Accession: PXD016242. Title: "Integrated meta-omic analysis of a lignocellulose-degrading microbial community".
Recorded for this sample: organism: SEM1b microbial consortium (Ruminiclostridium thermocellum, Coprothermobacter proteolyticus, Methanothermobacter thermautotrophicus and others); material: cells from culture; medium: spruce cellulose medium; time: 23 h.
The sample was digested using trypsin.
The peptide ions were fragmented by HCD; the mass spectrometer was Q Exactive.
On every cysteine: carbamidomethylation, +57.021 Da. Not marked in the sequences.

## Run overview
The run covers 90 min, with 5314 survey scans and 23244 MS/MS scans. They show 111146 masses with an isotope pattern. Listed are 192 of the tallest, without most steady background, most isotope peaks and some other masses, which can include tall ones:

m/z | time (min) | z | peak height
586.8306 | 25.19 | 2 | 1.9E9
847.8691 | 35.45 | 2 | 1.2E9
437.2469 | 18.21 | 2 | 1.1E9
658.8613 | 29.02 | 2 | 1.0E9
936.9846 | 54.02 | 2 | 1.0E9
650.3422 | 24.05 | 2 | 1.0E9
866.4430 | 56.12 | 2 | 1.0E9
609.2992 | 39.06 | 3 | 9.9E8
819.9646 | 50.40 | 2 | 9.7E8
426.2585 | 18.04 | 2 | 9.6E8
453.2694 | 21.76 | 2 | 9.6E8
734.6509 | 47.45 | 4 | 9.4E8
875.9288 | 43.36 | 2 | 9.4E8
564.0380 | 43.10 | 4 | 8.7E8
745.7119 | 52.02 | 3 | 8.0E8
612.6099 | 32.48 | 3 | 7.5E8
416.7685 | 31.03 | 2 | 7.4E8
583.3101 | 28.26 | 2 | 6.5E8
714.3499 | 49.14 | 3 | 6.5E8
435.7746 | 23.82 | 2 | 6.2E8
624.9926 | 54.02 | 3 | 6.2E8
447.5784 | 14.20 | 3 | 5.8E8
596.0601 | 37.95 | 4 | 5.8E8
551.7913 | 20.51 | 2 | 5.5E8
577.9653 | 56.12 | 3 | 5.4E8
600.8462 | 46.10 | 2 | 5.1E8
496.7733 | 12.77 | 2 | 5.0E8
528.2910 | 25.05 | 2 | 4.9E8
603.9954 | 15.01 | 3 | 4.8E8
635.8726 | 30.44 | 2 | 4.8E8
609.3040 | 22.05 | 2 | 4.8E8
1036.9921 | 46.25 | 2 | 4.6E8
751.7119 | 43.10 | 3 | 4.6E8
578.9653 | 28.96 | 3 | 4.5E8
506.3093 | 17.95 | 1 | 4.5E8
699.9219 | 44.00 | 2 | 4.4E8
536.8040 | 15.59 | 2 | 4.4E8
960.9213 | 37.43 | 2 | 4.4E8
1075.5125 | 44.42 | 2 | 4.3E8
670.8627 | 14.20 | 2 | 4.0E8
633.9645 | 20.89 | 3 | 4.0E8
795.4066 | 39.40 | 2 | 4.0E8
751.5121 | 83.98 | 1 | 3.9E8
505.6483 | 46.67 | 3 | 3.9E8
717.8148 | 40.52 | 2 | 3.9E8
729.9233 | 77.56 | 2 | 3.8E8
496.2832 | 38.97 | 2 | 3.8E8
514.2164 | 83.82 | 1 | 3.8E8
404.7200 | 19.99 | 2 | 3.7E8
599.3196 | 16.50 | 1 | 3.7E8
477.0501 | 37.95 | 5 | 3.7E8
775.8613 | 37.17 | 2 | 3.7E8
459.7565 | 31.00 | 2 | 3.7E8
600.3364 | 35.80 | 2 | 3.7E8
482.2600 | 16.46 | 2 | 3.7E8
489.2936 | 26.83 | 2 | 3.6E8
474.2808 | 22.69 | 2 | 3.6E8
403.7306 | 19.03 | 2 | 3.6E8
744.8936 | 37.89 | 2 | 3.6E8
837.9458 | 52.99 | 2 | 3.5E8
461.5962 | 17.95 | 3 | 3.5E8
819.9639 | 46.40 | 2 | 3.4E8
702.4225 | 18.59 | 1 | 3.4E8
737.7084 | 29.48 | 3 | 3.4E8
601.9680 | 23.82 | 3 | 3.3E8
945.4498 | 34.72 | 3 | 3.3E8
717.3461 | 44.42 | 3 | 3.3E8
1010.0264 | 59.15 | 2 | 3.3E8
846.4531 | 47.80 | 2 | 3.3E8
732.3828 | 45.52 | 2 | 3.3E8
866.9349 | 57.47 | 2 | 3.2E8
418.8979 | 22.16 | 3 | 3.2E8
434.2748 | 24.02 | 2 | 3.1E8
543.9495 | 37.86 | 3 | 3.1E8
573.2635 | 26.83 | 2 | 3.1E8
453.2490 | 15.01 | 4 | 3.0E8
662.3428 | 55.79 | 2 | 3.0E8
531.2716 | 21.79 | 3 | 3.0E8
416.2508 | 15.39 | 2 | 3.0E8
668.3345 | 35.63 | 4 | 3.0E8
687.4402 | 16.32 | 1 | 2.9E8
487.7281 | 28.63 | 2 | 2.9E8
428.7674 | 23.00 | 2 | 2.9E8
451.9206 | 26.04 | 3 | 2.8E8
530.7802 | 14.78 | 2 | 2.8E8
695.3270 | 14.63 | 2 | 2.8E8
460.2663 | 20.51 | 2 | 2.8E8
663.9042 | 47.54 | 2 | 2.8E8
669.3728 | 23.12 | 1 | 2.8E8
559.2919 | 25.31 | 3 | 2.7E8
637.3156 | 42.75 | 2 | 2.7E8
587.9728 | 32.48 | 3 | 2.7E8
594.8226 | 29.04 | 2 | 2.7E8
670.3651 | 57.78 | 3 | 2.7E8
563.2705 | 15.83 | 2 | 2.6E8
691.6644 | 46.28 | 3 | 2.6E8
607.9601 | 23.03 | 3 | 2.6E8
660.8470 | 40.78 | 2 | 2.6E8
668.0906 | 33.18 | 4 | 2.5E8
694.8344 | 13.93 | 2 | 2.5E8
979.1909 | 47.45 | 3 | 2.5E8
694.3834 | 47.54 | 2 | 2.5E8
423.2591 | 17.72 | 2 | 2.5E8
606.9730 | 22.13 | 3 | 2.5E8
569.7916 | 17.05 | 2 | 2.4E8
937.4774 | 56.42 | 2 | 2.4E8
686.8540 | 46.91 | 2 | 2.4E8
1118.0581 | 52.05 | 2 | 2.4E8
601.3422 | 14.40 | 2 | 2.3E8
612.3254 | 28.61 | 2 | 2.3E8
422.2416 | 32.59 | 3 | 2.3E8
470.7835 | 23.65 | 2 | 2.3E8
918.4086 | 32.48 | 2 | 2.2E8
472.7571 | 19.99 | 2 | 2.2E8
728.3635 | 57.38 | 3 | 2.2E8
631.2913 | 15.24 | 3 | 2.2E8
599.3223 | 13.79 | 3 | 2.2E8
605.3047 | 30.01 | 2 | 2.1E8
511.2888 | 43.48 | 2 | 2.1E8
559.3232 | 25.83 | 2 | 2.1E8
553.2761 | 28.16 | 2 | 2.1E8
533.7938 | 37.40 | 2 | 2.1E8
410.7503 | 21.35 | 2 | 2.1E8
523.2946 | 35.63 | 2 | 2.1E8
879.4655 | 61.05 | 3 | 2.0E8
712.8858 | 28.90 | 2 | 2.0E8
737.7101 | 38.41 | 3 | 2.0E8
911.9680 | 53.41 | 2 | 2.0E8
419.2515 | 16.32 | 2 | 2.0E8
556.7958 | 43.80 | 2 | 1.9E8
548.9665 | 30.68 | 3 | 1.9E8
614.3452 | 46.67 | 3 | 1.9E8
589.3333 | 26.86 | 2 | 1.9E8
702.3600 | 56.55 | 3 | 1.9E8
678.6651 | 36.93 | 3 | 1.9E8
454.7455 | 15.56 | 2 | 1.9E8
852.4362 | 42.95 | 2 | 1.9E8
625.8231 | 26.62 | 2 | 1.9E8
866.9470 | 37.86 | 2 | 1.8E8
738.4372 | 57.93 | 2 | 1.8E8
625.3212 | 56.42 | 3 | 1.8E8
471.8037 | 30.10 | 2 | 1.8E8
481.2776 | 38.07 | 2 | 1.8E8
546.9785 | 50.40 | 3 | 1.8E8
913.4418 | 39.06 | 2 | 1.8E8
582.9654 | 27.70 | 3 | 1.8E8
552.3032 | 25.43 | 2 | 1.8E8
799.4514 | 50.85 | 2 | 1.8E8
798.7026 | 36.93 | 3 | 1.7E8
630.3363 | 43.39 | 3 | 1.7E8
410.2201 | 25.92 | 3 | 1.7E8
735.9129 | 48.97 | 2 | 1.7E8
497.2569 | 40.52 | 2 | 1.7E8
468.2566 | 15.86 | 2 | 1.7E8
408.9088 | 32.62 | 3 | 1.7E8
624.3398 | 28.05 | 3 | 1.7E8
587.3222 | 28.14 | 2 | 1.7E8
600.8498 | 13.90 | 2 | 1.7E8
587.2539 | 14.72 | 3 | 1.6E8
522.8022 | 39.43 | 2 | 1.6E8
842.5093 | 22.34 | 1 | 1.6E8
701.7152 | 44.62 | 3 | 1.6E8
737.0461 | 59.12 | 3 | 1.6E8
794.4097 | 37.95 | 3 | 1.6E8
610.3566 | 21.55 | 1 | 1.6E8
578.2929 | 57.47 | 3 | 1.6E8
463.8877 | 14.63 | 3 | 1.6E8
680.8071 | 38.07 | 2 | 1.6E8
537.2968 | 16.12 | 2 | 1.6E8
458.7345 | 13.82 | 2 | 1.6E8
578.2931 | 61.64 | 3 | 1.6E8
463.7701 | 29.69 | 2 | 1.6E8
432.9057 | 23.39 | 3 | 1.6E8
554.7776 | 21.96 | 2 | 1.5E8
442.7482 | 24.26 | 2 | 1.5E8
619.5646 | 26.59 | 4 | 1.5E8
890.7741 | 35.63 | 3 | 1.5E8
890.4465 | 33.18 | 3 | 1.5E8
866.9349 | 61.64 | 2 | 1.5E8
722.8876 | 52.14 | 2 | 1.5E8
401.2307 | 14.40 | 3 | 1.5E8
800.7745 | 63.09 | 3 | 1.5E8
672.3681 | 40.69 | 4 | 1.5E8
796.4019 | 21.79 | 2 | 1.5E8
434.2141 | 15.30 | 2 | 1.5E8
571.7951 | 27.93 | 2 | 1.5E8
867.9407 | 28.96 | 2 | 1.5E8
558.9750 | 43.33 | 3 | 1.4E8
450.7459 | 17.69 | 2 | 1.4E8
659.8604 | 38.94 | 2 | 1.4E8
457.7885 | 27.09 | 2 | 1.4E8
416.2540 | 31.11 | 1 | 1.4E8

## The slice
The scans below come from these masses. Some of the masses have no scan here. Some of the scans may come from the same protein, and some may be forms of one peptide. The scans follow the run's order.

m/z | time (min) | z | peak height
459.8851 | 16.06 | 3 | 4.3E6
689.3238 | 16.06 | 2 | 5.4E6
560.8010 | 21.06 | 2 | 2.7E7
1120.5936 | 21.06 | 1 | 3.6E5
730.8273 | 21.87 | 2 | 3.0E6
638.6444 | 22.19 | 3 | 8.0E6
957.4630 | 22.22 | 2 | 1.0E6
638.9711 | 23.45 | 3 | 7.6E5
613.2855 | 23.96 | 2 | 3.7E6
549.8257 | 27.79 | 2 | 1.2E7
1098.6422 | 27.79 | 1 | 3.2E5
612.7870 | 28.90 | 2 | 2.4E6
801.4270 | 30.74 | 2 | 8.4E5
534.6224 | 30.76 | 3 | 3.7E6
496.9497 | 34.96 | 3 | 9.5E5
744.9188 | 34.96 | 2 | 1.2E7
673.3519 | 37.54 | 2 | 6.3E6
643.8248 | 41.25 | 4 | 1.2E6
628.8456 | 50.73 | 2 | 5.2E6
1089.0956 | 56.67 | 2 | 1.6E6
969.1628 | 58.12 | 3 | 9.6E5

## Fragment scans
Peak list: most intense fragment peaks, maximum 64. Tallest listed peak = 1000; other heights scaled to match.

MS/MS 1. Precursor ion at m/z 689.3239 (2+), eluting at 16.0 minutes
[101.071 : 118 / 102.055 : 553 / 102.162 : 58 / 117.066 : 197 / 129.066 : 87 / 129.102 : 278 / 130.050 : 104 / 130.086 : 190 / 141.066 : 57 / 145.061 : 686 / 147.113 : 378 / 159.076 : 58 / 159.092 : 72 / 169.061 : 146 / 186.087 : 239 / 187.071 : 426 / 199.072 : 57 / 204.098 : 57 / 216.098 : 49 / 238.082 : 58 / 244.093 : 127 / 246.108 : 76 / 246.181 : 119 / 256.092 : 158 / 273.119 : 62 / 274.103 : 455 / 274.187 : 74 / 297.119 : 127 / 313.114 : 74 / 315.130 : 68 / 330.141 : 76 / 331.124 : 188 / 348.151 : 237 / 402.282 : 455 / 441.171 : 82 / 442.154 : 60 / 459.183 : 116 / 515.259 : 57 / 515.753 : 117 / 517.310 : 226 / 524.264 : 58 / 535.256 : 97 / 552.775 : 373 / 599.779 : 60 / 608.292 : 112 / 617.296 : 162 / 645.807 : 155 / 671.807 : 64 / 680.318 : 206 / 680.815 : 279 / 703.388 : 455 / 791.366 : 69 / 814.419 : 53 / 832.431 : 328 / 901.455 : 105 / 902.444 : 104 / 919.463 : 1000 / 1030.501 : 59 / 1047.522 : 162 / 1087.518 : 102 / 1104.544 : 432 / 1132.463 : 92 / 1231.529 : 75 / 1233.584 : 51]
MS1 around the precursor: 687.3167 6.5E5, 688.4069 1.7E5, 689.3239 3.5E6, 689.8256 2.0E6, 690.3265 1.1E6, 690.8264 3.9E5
Peak identities:
ion	m/z
y1	147.113
y2	246.181
y3	402.282
y4	517.310
y5	703.388
y6	832.431
y7	919.463
y8	1047.522
y8 2+	524.264
y9	1104.544
y9 2+	552.775
y10	1233.584
y10 2+	617.296
y11 2+	645.807
b2	145.061
b3	274.103
b4	331.124
b5	459.183
b10	1132.463
b11	1231.529
y1-H2O	129.102
y1-NH3	130.086
y6-H2O	814.419
y7-H2O	901.455
y7-NH3	902.444
y8-NH3	1030.501
y8-H2O 2+	515.259
y8-NH3 2+	515.753
y9-NH3	1087.518
y10-H2O 2+	608.292
b3-H2O	256.092
b4-H2O	313.114
b5-H2O	441.171
b5-NH3	442.154
a2	117.066
a3	246.108
p-H2O 2+	680.318
p-NH3 2+	680.815
int. GE-CO	159.076
int. GE-H2O	169.061
int. GQ	186.087
int. GE	187.071
int. QS	216.098
int. GEG	244.093
int. GQS	273.119
int. EGQ-H2O	297.119
int. EGQ	315.130
imm. Q	101.071
imm. E	102.055
imm. W	159.092
Call: SGEGQSEWDRVK, confident, 99%
Protein: Succinyl-diaminopimelate desuccinylase (COPRO5265_0246, B5Y767, Coprothermobacter proteolyticus)

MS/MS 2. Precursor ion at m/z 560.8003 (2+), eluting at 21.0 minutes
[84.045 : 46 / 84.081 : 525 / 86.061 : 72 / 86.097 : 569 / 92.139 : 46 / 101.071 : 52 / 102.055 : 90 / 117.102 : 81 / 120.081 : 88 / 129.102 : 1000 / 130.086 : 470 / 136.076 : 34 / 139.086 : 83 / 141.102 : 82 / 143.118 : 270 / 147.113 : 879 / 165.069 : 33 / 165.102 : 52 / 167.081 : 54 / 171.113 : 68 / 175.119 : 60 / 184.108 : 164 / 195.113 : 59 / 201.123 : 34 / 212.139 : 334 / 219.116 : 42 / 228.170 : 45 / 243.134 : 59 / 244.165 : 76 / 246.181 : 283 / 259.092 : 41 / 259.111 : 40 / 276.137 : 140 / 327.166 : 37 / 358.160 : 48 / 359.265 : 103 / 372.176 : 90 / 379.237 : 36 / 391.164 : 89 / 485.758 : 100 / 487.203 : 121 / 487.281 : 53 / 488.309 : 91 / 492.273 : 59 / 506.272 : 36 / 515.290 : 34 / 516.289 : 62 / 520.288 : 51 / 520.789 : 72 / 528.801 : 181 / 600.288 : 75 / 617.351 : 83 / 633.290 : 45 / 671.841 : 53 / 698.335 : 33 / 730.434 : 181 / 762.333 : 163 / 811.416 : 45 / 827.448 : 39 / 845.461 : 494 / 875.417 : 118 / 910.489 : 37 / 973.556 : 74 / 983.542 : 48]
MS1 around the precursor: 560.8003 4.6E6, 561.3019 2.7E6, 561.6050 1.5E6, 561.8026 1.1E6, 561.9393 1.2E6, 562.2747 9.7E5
Peak identities:
ion	m/z
y1	147.113
y2	246.181
y3	359.265
y4	488.309
y5	617.351
y6	730.434
y7	845.461
y8	973.556
y8 2+	487.281
b2	276.137
b3	391.164
b5	633.290
b6	762.333
b7	875.417
y1-H2O	129.102
y1-NH3	130.086
y2-H2O	228.170
y7-H2O	827.448
b2-CH4SO	212.139
b2-NH3	259.111
b3-CH4SO	327.166
b6-CH4SO	698.335
b7-CH4SO	811.416
b8-CH4SO	910.489
p-CH4SO 2+	528.801
int. LE	243.134
int. EE	259.092
int. DLE	358.160
int. LEE	372.176
int. DLEE	487.203
imm. E-H2O	84.045
imm. K-NH3	84.081
imm. L/I	86.097
imm. E	102.055
Call: M(ox)KDLEELVK, confident, 99%
Protein: Succinyl-diaminopimelate desuccinylase (COPRO5265_0246, B5Y767, Coprothermobacter proteolyticus)

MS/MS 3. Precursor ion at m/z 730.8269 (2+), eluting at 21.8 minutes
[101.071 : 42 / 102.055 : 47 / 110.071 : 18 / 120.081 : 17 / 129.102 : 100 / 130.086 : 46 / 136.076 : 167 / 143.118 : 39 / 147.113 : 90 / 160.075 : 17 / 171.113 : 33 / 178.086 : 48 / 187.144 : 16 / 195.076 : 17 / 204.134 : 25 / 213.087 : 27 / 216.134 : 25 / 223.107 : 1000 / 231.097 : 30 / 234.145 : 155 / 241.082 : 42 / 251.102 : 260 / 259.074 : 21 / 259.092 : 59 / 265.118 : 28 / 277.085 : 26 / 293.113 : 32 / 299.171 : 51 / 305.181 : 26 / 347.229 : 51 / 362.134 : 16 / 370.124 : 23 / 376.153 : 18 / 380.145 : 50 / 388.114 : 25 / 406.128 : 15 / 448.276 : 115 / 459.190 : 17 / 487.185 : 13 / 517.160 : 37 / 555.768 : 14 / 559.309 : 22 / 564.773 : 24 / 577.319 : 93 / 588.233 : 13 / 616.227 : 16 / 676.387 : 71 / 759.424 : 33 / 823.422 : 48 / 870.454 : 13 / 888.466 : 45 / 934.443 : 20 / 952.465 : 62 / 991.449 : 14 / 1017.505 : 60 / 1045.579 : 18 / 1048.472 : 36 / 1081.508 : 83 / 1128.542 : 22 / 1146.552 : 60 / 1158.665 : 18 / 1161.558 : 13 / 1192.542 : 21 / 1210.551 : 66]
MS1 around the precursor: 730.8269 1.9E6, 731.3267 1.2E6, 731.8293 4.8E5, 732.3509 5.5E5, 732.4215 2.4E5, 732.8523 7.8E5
Peak identities:
ion	m/z
y1	147.113
y2	234.145
y3	347.229
y4	448.276
y5	577.319
y6	676.387
y7	823.422
y8	952.465
y9	1081.508
y10	1210.551
b2	251.102
b3	380.145
y1-H2O	129.102
y1-NH3	130.086
y2-H2O	216.134
y5-H2O	559.309
y7-CH4SO	759.424
y8-CH4SO	888.466
y9-CH4SO	1017.505
y10-CH4SO	1146.552
y10-H2O	1192.542
b3-H2O	362.134
a2	223.107
int. ET-H2O	213.087
int. ET	231.097
int. EQ(deam)-H2O	241.082
int. EM(ox)-H2O	259.074
int. EQ(deam)	259.092
int. YE-CO	265.118
int. EM(ox)	277.085
int. YE	293.113
int. EM(ox)V	376.153
int. Q(deam)EM(ox)-H2O	388.114
int. Q(deam)EM(ox)	406.128
imm. E	102.055
imm. Y	136.076
Call: SYEQ(deam)EM(ox)VETLSK, confident, 99%
Protein: Succinyl-diaminopimelate desuccinylase (COPRO5265_0246, B5Y767, Coprothermobacter proteolyticus)

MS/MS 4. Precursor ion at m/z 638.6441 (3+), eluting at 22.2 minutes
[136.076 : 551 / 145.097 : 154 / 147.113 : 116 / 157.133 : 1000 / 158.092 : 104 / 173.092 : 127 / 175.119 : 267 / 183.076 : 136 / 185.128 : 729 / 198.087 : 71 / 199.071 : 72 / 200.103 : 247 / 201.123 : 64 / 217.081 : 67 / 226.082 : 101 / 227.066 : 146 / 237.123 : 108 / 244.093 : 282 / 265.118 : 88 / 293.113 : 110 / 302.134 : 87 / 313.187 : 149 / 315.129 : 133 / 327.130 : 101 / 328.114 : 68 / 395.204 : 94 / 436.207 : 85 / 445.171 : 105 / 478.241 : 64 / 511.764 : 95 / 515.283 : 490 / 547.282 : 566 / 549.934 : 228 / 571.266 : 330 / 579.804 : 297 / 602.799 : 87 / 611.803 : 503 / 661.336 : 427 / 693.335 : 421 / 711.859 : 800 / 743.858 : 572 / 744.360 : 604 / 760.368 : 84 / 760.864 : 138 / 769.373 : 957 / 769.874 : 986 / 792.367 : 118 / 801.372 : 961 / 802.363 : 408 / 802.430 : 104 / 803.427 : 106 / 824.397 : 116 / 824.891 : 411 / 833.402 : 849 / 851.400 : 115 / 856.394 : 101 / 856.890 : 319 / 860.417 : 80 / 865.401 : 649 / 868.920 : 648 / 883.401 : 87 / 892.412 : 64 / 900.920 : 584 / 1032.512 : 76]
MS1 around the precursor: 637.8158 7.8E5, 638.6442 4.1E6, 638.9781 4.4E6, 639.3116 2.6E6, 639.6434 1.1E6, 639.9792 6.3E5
Peak identities:
ion	m/z
y1	175.119
y3	395.204
y6	769.373
y8 2+	511.764
y9 2+	547.282
y10 2+	611.803
y11 2+	693.335
y12 2+	743.858
y13 2+	801.372
y14 2+	865.401
y15 2+	900.920
b2	185.128
b3	313.187
b8	892.412
b13 2+	760.368
y1-NH3	158.092
y4-CH4SO	478.241
y9-CH4SO 2+	515.283
y10-CH4SO 2+	579.804
y10-H2O 2+	602.799
y11-CH4SO 2+	661.336
y12-CH4SO 2+	711.859
y13-H2O 2+	792.367
y14-CH4SO 2+	833.402
y14-H2O 2+	856.394
y14-NH3 2+	856.890
y15-CH4SO 2+	868.920
a2	157.133
int. DT-H2O	199.071
int. AQ	200.103
int. DT	217.081
int. TY-CO	237.123
int. QD	244.093
int. TY	265.118
int. YE	293.113
int. AQD	315.129
imm. Y	136.076
y12 2+ 13C	744.360
b13 2+ 13C	760.864
Call: LAQDTYEARPNIM(ox)GYR, confident, 99%
Protein: Adenosylhomocysteinase (ahcY, B5Y6W7, Coprothermobacter proteolyticus)

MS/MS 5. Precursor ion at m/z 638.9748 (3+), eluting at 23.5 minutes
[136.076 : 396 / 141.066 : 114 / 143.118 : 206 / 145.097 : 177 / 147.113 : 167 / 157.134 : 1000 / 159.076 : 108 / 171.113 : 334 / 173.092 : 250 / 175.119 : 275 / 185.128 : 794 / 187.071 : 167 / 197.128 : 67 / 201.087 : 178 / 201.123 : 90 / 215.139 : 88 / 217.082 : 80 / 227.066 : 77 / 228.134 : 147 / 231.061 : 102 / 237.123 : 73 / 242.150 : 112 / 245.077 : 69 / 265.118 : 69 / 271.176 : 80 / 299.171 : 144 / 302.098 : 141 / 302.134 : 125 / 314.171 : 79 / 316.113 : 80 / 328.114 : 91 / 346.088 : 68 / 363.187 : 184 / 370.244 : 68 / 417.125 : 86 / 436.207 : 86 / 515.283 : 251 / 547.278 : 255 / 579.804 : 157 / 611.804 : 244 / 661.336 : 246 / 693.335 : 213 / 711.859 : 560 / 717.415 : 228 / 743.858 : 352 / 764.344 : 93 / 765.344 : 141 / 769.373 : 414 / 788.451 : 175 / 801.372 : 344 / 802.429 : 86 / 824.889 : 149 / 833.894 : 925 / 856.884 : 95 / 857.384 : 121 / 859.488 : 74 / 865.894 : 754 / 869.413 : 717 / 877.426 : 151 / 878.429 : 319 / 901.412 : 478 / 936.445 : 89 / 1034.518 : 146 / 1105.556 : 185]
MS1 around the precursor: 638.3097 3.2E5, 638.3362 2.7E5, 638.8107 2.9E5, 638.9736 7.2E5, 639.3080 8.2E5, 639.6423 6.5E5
Relative to scan 4, the neutral mass is about 0.99 Da heavier. Recurring here: that scan's b2, y1, y6, y9 2+, y10 2+, y11 2+, y12 2+ and y13 2+. Moved by the same mass, divided by the ion's charge: that scan's b3 to 314.171, y14 2+ to 865.894, y15 2+ to 901.412.
Peak identities:
ion	m/z
y1	175.119
y6	769.373
y9 2+	547.278
y10 2+	611.804
y11 2+	693.335
y12 2+	743.858
y13 2+	801.372
y14 2+	865.894
y15 2+	901.412
b2	185.128
b3	314.171
y9-CH4SO 2+	515.283
y10-CH4SO 2+	579.804
y11-CH4SO 2+	661.336
y12-CH4SO 2+	711.859
y14-CH4SO 2+	833.894
y14-H2O 2+	856.884
y14-NH3 2+	857.384
y15-CH4SO 2+	869.413
a2	157.134
int. AQ(deam)-CO	173.092
int. AQ(deam)	201.087
int. DT	217.082
int. NI	228.134
int. TY-CO	237.123
int. Q(deam)D	245.077
int. TY	265.118
int. AQ(deam)D	316.113
imm. Y	136.076
Call: LAQ(deam)DTYEARPNIM(ox)GYR, confident, 98%
Protein: Adenosylhomocysteinase (ahcY, B5Y6W7, Coprothermobacter proteolyticus)

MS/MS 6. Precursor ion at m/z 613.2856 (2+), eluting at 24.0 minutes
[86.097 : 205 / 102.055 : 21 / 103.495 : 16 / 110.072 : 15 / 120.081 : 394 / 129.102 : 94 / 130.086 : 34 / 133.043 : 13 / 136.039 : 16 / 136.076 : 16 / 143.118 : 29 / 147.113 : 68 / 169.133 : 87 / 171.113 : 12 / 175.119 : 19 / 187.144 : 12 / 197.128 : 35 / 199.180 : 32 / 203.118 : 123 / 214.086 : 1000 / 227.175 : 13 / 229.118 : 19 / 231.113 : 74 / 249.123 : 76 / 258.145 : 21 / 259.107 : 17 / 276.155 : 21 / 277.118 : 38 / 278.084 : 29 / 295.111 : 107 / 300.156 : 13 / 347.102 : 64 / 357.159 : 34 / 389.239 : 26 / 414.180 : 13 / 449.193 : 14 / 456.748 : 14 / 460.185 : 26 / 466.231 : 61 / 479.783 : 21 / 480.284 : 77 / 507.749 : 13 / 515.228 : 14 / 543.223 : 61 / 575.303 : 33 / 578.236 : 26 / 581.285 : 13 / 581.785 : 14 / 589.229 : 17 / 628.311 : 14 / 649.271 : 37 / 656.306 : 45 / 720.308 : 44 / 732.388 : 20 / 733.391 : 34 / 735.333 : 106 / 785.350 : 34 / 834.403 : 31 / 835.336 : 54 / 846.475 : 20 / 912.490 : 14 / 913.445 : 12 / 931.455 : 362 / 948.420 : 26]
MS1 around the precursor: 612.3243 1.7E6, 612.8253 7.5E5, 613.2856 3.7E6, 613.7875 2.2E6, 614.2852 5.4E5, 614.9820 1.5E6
Peak identities:
ion	m/z
y1	147.113
y2	276.155
y3	389.239
y5	575.303
y6	735.333
y7	834.403
y8	931.455
y8 2+	466.231
b2	295.111
y1-H2O	129.102
y1-NH3	130.086
y2-H2O	258.145
y8-H2O	913.445
b2-CH4SO	231.113
p-CH4SO 2+	581.285
int. GEL	300.156
int. CGE	347.102
int. PVC	357.159
int. PVCG	414.180
int. CGEL	460.185
int. PVCGE	543.223
int. PVCGEL	656.306
imm. L/I	86.097
imm. E	102.055
imm. F	120.081
imm. C(cam)	133.043
p-CH4SO 2+ 13C	581.785
Call: FM(ox)PVCGELEK, confident, 99%
Protein: Adenosylhomocysteinase (ahcY, B5Y6W7, Coprothermobacter proteolyticus)
Apparently also in the isolation window: EFLDAAENCR (2+), giving y1 175.119, b2 277.118, y3 449.193, y4 578.236, y5 649.271, y6 720.308, y7 835.336, y8 948.420

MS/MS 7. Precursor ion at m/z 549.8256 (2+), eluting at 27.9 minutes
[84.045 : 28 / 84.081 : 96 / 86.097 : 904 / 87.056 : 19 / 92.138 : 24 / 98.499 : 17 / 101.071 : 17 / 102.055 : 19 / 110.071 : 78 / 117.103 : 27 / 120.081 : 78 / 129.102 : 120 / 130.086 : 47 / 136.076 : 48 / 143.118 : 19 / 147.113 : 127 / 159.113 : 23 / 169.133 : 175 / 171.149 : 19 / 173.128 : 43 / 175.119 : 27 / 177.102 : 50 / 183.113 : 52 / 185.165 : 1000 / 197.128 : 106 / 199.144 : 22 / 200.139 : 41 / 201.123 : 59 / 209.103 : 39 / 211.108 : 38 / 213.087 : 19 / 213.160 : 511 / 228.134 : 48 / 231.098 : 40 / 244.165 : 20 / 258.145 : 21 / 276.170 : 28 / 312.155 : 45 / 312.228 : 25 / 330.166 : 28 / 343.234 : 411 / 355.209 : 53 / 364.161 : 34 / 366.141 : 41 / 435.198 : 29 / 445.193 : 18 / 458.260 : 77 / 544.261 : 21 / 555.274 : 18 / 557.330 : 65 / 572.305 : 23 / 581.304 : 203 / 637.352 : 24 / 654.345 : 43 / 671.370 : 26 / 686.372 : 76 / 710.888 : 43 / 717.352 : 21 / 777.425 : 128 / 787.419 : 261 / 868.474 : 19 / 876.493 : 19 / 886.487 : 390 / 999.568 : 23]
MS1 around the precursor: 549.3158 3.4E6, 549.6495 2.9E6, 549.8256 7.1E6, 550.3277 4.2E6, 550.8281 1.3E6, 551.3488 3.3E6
Peak identities:
ion	m/z
y1	147.113
y3	343.234
y4	458.260
y5	557.330
y6	686.372
y7	787.419
y8	886.487
y9	999.568
b2	213.160
b3	312.228
y1-H2O	129.102
y1-NH3	130.086
y8-H2O	868.474
a2	185.165
int. PV-CO	169.133
int. VT-CO	173.128
int. VT-H2O	183.113
int. PV	197.128
int. VT	201.123
int. DP	213.087
int. TE	231.098
int. VDP	312.155
int. VTE	330.166
int. TEVD	445.193
imm. E-H2O	84.045
imm. K-NH3	84.081
imm. L/I	86.097
imm. E	102.055
Call: VIVTEVDPVK, confident, 99%
Protein: Adenosylhomocysteinase (ahcY, B5Y6W7, Coprothermobacter proteolyticus)

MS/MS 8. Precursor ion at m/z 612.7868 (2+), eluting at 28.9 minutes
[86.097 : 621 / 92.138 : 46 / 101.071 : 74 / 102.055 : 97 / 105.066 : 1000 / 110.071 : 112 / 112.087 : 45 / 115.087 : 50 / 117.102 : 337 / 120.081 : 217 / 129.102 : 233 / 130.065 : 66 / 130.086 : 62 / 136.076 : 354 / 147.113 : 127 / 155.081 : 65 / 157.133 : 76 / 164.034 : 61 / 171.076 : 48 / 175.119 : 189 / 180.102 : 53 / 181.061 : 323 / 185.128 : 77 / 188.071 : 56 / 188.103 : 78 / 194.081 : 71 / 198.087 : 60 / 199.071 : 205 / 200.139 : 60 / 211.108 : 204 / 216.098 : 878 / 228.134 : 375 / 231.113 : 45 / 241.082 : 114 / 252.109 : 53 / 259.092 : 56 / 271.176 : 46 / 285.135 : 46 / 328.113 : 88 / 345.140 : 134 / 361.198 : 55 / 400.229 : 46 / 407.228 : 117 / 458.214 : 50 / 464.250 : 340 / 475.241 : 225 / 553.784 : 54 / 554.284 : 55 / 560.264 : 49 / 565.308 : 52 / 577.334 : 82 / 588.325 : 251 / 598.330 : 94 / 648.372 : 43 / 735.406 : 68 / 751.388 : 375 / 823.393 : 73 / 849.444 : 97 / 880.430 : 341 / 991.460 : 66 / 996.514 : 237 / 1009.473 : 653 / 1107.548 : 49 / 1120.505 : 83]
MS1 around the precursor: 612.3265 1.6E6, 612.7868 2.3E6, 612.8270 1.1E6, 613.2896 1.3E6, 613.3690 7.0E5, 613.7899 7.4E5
Peak identities:
ion	m/z
y2	361.198
y3	475.241
y4	588.325
y5	751.388
y6	880.430
y7	1009.473
b2	216.098
b3	345.140
y3-NH3	458.214
y7-H2O	991.460
y8-NH3	1120.505
y8-H2O 2+	560.264
b2-H2O	198.087
b2-NH3	199.071
b3-NH3	328.113
a2	188.103
int. EE-H2O	241.082
int. EE	259.092
imm. L/I	86.097
imm. Q	101.071
imm. E	102.055
imm. R-NH3	112.087
imm. Y	136.076
Call: SQEEYLNRW, confident, 99%
Protein: Adenosylhomocysteinase (ahcY, B5Y6W7, Coprothermobacter proteolyticus)
Apparently also in the isolation window: VQFNSAIGPYK (2+), giving y1 147.113, b2 228.134, y3 407.228, y4 464.250, y5 577.334, y6 648.372, y7 735.406, y8 849.444, y9 996.514

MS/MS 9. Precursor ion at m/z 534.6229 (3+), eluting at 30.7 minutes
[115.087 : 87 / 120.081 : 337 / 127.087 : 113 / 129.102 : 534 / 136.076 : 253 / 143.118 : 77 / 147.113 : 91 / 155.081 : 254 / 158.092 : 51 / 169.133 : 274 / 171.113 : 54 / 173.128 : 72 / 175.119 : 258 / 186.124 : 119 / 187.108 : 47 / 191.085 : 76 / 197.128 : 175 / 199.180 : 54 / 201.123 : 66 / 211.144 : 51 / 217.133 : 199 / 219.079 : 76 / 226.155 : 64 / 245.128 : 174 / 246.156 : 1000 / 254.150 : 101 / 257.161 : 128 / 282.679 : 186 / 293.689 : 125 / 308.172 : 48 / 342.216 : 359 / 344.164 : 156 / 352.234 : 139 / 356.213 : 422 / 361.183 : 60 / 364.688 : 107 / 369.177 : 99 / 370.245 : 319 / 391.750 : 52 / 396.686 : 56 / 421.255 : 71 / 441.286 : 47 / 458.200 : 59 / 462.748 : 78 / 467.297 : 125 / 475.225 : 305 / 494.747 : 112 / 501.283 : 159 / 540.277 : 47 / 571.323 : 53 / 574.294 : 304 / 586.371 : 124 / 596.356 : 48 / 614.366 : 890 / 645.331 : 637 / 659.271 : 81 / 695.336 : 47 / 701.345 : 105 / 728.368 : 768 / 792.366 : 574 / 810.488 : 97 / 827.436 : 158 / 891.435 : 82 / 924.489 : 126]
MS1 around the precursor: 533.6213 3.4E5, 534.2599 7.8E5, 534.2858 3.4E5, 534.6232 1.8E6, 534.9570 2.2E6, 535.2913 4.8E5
Peak identities:
ion	m/z
y1	175.119
y2	246.156
y3	361.183
y4	475.225
y5	574.294
y6	645.331
y7	792.366
y7 2+	396.686
y8	891.435
y9 2+	494.747
b3	257.161
b4	370.245
b5	467.297
b6	614.366
b7 2+	356.213
b8	810.488
y1-NH3	158.092
y4-NH3	458.200
y7-CH4SO	728.368
y7-CH4SO 2+	364.688
y8-CH4SO	827.436
y9-CH4SO	924.489
y9-CH4SO 2+	462.748
b3-H2O 2+	120.081
b4-H2O	352.234
b6-H2O	596.356
a6	586.371
int. AV-CO	143.118
int. PV-CO	169.133
int. AV	171.113
int. GK	186.124
int. M(ox)A-CO	191.085
int. PV	197.128
int. LP	211.144
int. PF-CO	217.133
int. M(ox)A	219.079
int. PF	245.128
int. PVM(ox)	344.164
Call: AGKLPFPVM(ox)AVNDAR, confident, 99%
Protein: Adenosylhomocysteinase (ahcY, B5Y6W7, Coprothermobacter proteolyticus)

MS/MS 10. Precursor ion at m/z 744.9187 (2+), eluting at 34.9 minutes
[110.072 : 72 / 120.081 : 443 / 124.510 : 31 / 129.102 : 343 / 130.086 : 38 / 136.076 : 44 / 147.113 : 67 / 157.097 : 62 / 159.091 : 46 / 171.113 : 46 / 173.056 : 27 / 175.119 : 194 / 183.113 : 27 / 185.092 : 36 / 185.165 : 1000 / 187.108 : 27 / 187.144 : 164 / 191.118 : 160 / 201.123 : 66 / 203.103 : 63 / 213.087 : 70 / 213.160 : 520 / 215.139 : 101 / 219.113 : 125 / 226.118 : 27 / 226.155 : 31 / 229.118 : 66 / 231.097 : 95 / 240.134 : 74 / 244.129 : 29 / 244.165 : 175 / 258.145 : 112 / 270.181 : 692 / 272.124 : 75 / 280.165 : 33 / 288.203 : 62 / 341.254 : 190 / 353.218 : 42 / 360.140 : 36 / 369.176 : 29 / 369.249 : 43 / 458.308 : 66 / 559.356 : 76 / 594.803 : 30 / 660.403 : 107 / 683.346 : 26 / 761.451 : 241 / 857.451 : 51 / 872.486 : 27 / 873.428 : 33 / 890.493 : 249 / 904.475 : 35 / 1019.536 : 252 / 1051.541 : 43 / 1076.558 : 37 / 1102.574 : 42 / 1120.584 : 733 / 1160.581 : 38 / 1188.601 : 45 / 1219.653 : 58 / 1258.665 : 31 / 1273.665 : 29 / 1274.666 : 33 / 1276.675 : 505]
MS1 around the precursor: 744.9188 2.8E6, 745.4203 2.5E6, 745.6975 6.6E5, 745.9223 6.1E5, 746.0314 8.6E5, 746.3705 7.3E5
Peak identities:
ion	m/z
y1	175.119
y2	288.203
y4	458.308
y5	559.356
y6	660.403
y7	761.451
y8	890.493
y9	1019.536
y10	1120.584
y11	1219.653
y12	1276.675
b2	213.160
b3	270.181
b4	369.249
y8-H2O	872.486
y10-H2O	1102.574
y12-H2O	1258.665
a2	185.165
a4	341.254
int. GV-CO	129.102
int. GV	157.097
int. IG	171.113
int. VT-H2O	183.113
int. TT-H2O	185.092
int. VT	201.123
int. TT	203.103
int. TE-H2O	213.087
int. TE	231.097
int. GVT-H2O	240.134
int. GVT	258.145
int. TEE	360.140
Call: VIGVTEETTTGLIR, confident, 99%
Protein: Adenosylhomocysteinase (ahcY, B5Y6W7, Coprothermobacter proteolyticus)

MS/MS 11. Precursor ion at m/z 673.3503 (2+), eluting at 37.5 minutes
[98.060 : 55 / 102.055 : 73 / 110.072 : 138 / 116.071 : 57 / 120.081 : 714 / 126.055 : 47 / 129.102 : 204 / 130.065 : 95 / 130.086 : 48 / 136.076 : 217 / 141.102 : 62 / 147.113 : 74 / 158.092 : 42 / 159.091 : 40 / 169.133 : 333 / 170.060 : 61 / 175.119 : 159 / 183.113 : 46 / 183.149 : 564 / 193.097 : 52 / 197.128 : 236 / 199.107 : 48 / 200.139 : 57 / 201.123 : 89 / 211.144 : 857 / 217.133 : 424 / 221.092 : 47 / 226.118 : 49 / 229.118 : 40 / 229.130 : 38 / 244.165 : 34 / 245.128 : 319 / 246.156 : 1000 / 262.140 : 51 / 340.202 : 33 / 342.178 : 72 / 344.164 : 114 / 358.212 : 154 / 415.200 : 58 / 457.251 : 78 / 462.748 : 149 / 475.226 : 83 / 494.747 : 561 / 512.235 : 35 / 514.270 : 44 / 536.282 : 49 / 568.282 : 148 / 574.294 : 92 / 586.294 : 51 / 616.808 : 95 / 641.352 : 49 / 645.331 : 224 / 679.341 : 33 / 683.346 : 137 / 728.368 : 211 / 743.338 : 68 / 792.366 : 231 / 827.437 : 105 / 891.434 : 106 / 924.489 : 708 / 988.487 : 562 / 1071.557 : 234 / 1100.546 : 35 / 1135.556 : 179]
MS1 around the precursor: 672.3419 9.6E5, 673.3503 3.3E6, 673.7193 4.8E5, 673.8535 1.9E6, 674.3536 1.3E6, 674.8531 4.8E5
Relative to scan 9, this peptide measures about 256.16 Da lighter. The peaks in common include scan 9's y1, y2, y4, y5, y6, y7, y8 and y9 2+. Shifted by that mass: scan 9's b6 to 358.212 (b3 here).
Peak identities:
ion	m/z
y1	175.119
y2	246.156
y4	475.226
y5	574.294
y6	645.331
y7	792.366
y8	891.434
y9	988.487
y9 2+	494.747
y10	1135.556
y10 2+	568.282
y11 2+	616.808
b2	211.144
b3	358.212
b10	1100.546
y1-NH3	158.092
y2-NH3	229.130
y7-CH4SO	728.368
y8-CH4SO	827.437
y9-CH4SO	924.489
y9-CH4SO 2+	462.748
y10-CH4SO	1071.557
y10-CH4SO 2+	536.282
b3-H2O	340.202
a2	183.149
p-CH4SO 2+	641.352
int. PV-CO	169.133
int. PV	197.128
int. PF-CO	217.133
int. PF	245.128
int. PFP	342.178
int. PVM(ox)	344.164
int. PVM(ox)A	415.200
int. PVM(ox)AV	514.270
imm. F	120.081
Call: LPFPVM(ox)AVNDAR, confident, 99%
Protein: Adenosylhomocysteinase (ahcY, B5Y6W7, Coprothermobacter proteolyticus)

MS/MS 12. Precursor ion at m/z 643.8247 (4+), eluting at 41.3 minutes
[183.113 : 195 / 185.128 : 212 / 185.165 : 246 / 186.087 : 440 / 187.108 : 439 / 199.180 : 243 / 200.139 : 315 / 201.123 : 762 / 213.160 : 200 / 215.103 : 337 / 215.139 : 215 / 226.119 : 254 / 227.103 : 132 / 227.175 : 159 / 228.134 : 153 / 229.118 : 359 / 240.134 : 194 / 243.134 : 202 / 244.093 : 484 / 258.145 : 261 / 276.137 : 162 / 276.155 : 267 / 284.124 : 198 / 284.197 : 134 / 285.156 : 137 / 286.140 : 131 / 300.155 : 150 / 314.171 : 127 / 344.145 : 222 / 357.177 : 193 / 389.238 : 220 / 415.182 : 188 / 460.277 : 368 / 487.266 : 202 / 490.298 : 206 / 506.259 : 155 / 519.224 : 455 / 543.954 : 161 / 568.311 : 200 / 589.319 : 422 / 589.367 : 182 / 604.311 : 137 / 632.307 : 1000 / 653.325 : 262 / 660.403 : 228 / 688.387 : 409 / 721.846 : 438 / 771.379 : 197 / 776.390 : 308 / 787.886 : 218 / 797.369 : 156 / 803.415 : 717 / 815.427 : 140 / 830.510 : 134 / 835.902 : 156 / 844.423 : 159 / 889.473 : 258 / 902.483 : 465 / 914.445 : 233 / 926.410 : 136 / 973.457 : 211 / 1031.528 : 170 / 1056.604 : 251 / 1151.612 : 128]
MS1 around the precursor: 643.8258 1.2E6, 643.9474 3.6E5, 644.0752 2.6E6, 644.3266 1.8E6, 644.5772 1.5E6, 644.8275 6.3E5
Peak identities:
ion	m/z
y2	276.155
y3	389.238
y4	460.277
y5	589.319
y6	688.387
y7	803.415
y8	902.483
y9	1031.528
y17 2+	914.445
b2	276.137
b5	519.224
b6	632.307
b14 2+	721.846
b15 2+	771.379
b16 2+	835.902
y2-H2O	258.145
b6-CH4SO	568.311
a6	604.311
int. DGA	244.093
int. ILG	284.197
int. LGN	285.156
int. VEA	300.155
int. VDV	314.171
int. EVD	344.145
int. DGAI	357.177
int. DVEA	415.182
Call: M(ox)KDGAILGNAGHFNVEVDVEALEK, confident, 99%
Protein: Adenosylhomocysteinase (ahcY, B5Y6W7, Coprothermobacter proteolyticus)

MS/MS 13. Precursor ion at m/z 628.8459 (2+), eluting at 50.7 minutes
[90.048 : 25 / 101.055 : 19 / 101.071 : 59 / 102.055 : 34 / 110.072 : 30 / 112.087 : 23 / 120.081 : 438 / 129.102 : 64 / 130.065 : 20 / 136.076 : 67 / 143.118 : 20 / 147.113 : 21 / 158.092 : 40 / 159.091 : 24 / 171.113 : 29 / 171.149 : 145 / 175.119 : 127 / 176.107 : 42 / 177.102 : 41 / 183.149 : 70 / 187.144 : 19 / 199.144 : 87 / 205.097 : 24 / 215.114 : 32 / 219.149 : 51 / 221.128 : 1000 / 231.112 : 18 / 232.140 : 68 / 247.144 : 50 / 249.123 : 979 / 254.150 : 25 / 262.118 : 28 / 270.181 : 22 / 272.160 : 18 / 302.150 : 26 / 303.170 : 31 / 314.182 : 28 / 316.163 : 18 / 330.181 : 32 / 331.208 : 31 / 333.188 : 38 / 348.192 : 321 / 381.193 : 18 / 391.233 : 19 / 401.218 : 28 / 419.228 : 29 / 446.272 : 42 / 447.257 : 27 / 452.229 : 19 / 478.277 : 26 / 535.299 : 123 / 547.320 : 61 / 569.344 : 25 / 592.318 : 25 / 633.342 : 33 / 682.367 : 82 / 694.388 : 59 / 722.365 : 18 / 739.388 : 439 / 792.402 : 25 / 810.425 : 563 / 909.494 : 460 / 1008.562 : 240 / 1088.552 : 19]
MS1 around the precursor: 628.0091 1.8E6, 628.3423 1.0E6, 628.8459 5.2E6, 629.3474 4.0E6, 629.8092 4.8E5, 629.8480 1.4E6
Peak identities:
ion	m/z
y1	175.119
y2	232.140
y3	331.208
y4	478.277
y5	535.299
y6	682.367
y7	739.388
y8	810.425
y9	909.494
y10	1008.562
b2	249.123
b3	348.192
b4	447.257
y1-NH3	158.092
y2-NH3	215.114
y3-NH3	314.182
y7-NH3	722.365
b2-H2O	231.112
b3-H2O	330.181
a2	221.128
int. VA-CO	143.118
int. VA	171.113
int. VV-CO	171.149
int. GF-CO	177.102
int. VV	199.144
int. GF	205.097
int. FV-CO	219.149
int. FV	247.144
int. GFG	262.118
int. VVA	270.181
imm. R-NH3	112.087
imm. F	120.081
Call: TFVVAGFGFVGR, confident, 99%
Protein: Adenosylhomocysteinase (ahcY, B5Y6W7, Coprothermobacter proteolyticus)

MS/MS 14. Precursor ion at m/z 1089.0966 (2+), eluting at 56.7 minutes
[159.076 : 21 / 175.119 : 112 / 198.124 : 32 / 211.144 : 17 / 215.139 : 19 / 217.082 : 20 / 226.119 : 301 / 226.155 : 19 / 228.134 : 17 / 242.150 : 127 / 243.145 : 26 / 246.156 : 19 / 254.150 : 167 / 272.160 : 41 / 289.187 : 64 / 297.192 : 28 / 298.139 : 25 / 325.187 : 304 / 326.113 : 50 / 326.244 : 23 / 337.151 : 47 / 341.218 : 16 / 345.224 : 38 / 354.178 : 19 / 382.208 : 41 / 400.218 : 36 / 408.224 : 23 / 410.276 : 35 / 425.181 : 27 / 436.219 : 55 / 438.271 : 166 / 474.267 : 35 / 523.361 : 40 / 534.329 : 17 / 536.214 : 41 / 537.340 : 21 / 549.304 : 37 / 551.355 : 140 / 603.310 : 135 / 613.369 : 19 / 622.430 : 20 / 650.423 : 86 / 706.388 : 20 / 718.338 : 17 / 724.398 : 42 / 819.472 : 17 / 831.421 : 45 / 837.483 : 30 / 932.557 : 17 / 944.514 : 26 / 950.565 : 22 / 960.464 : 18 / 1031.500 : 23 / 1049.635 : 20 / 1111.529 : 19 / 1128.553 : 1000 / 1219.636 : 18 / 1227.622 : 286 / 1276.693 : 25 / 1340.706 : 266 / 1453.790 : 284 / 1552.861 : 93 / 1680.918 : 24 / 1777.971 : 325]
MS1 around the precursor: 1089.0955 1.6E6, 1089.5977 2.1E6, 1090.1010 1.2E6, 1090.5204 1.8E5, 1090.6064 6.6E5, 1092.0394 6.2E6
Peak identities:
ion	m/z
y1	175.119
y2	246.156
y3	345.224
y4	474.267
y5	603.310
y6	718.338
y7	831.421
y8	960.464
y9	1031.500
y10	1128.553
y11	1227.622
y12	1340.706
y13	1453.790
y14	1552.861
y15	1680.918
y16	1777.971
b2	159.076
b3	272.160
b4	400.218
b7	724.398
b8	837.483
b9	950.565
b10	1049.635
y10-NH3	1111.529
y17-H2O 2+	944.514
b3-H2O	254.150
b4-H2O	382.208
b7-H2O	706.388
b8-H2O	819.472
b9-H2O	932.557
int. QP-CO	198.124
int. TL	215.139
int. QP	226.119
int. QV	228.134
int. LQ	242.150
int. PAE	298.139
int. PQV	325.187
int. VLL	326.244
int. QVL	341.218
int. QPQ	354.178
int. PQVL	438.271
int. PQVLL	551.355
int. PQVLLV	650.423
Call: GTLQPQVLLVPAEIDEEVAR, confident, 99%
Protein: Adenosylhomocysteinase (ahcY, B5Y6W7, Coprothermobacter proteolyticus)

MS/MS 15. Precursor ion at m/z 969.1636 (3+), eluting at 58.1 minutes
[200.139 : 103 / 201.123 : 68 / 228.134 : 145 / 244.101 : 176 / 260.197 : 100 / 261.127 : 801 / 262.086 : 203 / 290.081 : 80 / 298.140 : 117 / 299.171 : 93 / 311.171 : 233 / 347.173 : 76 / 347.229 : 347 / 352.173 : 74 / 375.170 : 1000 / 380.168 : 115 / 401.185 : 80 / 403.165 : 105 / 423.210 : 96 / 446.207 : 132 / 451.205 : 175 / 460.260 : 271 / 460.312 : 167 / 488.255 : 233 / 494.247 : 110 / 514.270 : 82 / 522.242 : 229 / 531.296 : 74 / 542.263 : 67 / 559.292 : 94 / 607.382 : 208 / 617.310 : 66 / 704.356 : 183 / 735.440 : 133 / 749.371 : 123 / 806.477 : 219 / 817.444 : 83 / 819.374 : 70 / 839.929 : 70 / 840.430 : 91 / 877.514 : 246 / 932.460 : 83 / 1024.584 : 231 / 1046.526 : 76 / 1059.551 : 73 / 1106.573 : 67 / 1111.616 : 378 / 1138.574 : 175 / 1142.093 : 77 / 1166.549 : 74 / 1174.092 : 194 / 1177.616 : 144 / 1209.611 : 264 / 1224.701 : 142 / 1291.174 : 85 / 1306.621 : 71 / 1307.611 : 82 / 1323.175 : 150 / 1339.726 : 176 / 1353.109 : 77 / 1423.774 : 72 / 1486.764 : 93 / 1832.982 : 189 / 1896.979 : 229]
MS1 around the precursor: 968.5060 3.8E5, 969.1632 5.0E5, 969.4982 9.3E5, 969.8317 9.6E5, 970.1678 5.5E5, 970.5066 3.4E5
Peak identities:
ion	m/z
y2	260.197
y3	347.229
y4	460.312
y5	607.382
y6	735.440
y7	806.477
y8	877.514
y9	1024.584
y10	1111.616
y11	1224.701
y12	1339.726
y13	1486.764
y17	1896.979
y21 2+	1138.574
y22 2+	1174.092
y23 2+	1209.611
y25 2+	1323.175
b2	261.127
b3	375.170
b4	488.255
b5	559.292
b13	1306.621
y17-CH4SO	1832.982
y21-CH4SO 2+	1106.573
y22-CH4SO 2+	1142.093
y23-CH4SO 2+	1177.616
y25-CH4SO 2+	1291.174
b3-CH4SO	311.171
b5-NH3	542.263
a3	347.173
a4	460.260
a5	531.296
int. NL-CO	200.139
int. LS	201.123
int. NL	228.134
int. M(ox)N	262.086
int. PAE	298.140
int. NLA	299.171
int. GQGH	380.168
int. M(ox)NLA	446.207
Call: LM(ox)NLAAGQGHPAEIM(ox)DLSFAAQFLSLK, confident, 99%
Protein: Adenosylhomocysteinase (ahcY, B5Y6W7, Coprothermobacter proteolyticus)

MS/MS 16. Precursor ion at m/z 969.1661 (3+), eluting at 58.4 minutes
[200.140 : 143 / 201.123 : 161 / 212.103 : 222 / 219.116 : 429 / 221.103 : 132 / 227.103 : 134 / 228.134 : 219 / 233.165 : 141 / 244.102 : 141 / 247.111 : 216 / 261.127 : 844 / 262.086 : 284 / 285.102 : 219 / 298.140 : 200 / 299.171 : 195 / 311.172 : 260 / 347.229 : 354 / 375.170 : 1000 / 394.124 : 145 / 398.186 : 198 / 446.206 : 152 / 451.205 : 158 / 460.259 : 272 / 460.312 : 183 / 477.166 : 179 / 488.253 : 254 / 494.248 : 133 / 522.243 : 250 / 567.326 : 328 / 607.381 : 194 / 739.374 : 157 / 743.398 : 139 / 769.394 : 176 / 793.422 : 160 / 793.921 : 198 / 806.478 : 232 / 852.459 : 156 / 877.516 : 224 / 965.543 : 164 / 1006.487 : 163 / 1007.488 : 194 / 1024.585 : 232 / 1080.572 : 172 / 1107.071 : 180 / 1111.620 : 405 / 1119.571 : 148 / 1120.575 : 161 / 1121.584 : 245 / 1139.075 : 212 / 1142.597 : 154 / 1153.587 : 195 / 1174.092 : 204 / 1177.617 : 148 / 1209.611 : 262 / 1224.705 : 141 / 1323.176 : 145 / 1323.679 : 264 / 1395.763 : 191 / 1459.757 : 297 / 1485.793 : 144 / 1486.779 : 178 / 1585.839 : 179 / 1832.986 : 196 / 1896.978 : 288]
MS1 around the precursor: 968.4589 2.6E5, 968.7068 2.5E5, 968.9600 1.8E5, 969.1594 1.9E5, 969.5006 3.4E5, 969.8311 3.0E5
The same precursor as scan 15 and at about the same time. Recurring here: that scan's y8, y9, y10, y11, y17, y22 2+, y23 2+ and y25 2+.
Peak identities:
ion	m/z
y3	347.229
y4	460.312
y5	607.381
y7	806.478
y8	877.516
y9	1024.585
y10	1111.620
y11	1224.705
y17	1896.978
y22 2+	1174.092
y23 2+	1209.611
y25 2+	1323.176
b2	261.127
b3	375.170
b4	488.253
y17-CH4SO	1832.986
y23-CH4SO 2+	1177.617
b3-CH4SO	311.172
a4	460.259
int. PAE	298.140
int. NLA	299.171
int. M(ox)NLA	446.206
y25 2+ 13C	1323.679
Call: LM(ox)NLAAGQGHPAEIM(ox)DLSFAAQFLSLK, probable, 90%
Protein: Adenosylhomocysteinase (ahcY, B5Y6W7, Coprothermobacter proteolyticus)

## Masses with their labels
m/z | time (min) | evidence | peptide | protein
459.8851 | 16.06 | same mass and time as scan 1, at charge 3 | SGEGQSEWDRVK | Succinyl-diaminopimelate desuccinylase (B5Y767)
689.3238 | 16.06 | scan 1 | SGEGQSEWDRVK | Succinyl-diaminopimelate desuccinylase (B5Y767)
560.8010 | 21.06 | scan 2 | M(ox)KDLEELVK | Succinyl-diaminopimelate desuccinylase (B5Y767)
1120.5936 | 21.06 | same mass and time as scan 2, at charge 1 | M(ox)KDLEELVK | Succinyl-diaminopimelate desuccinylase (B5Y767)
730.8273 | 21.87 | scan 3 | SYEQ(deam)EM(ox)VETLSK | Succinyl-diaminopimelate desuccinylase (B5Y767)
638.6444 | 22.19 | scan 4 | LAQDTYEARPNIM(ox)GYR | ahcY
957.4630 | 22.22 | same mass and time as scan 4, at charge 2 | LAQDTYEARPNIM(ox)GYR | ahcY
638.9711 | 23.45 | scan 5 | LAQ(deam)DTYEARPNIM(ox)GYR | ahcY
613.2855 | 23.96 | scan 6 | FM(ox)PVCGELEK | ahcY
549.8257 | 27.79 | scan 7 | VIVTEVDPVK | ahcY
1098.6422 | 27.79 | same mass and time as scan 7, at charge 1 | VIVTEVDPVK | ahcY
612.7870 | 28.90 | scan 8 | SQEEYLNRW | ahcY
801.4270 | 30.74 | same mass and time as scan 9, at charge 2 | AGKLPFPVM(ox)AVNDAR | ahcY
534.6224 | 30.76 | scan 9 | AGKLPFPVM(ox)AVNDAR | ahcY
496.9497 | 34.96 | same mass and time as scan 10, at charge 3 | VIGVTEETTTGLIR | ahcY
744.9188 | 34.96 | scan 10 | VIGVTEETTTGLIR | ahcY
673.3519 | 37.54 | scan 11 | LPFPVM(ox)AVNDAR | ahcY
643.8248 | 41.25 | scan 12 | M(ox)KDGAILGNAGHFNVEVDVEALEK | ahcY
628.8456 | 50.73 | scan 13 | TFVVAGFGFVGR | ahcY
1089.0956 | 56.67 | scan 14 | GTLQPQVLLVPAEIDEEVAR | ahcY
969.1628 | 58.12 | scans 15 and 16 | LM(ox)NLAAGQGHPAEIM(ox)DLSFAAQFLSLK | ahcY

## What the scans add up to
- Scans 1, 2 and 3: 3 peptides of Succinyl-diaminopimelate desuccinylase (COPRO5265_0246, B5Y767, Coprothermobacter proteolyticus). These scans cover residues 1-21 and 32-43 of its 406 residues.
- Scans 4, 5, 6, 7, 8, 9, 10, 11, 12, 13, 14, 15 and 16: 11 peptides of Adenosylhomocysteinase (ahcY, B5Y6W7, Coprothermobacter proteolyticus). These scans cover residues 23-32, 142-155, 162-176, 207-218, 231-240, 282-321, 336-362, 369-388 and 404-412 of its 412 residues.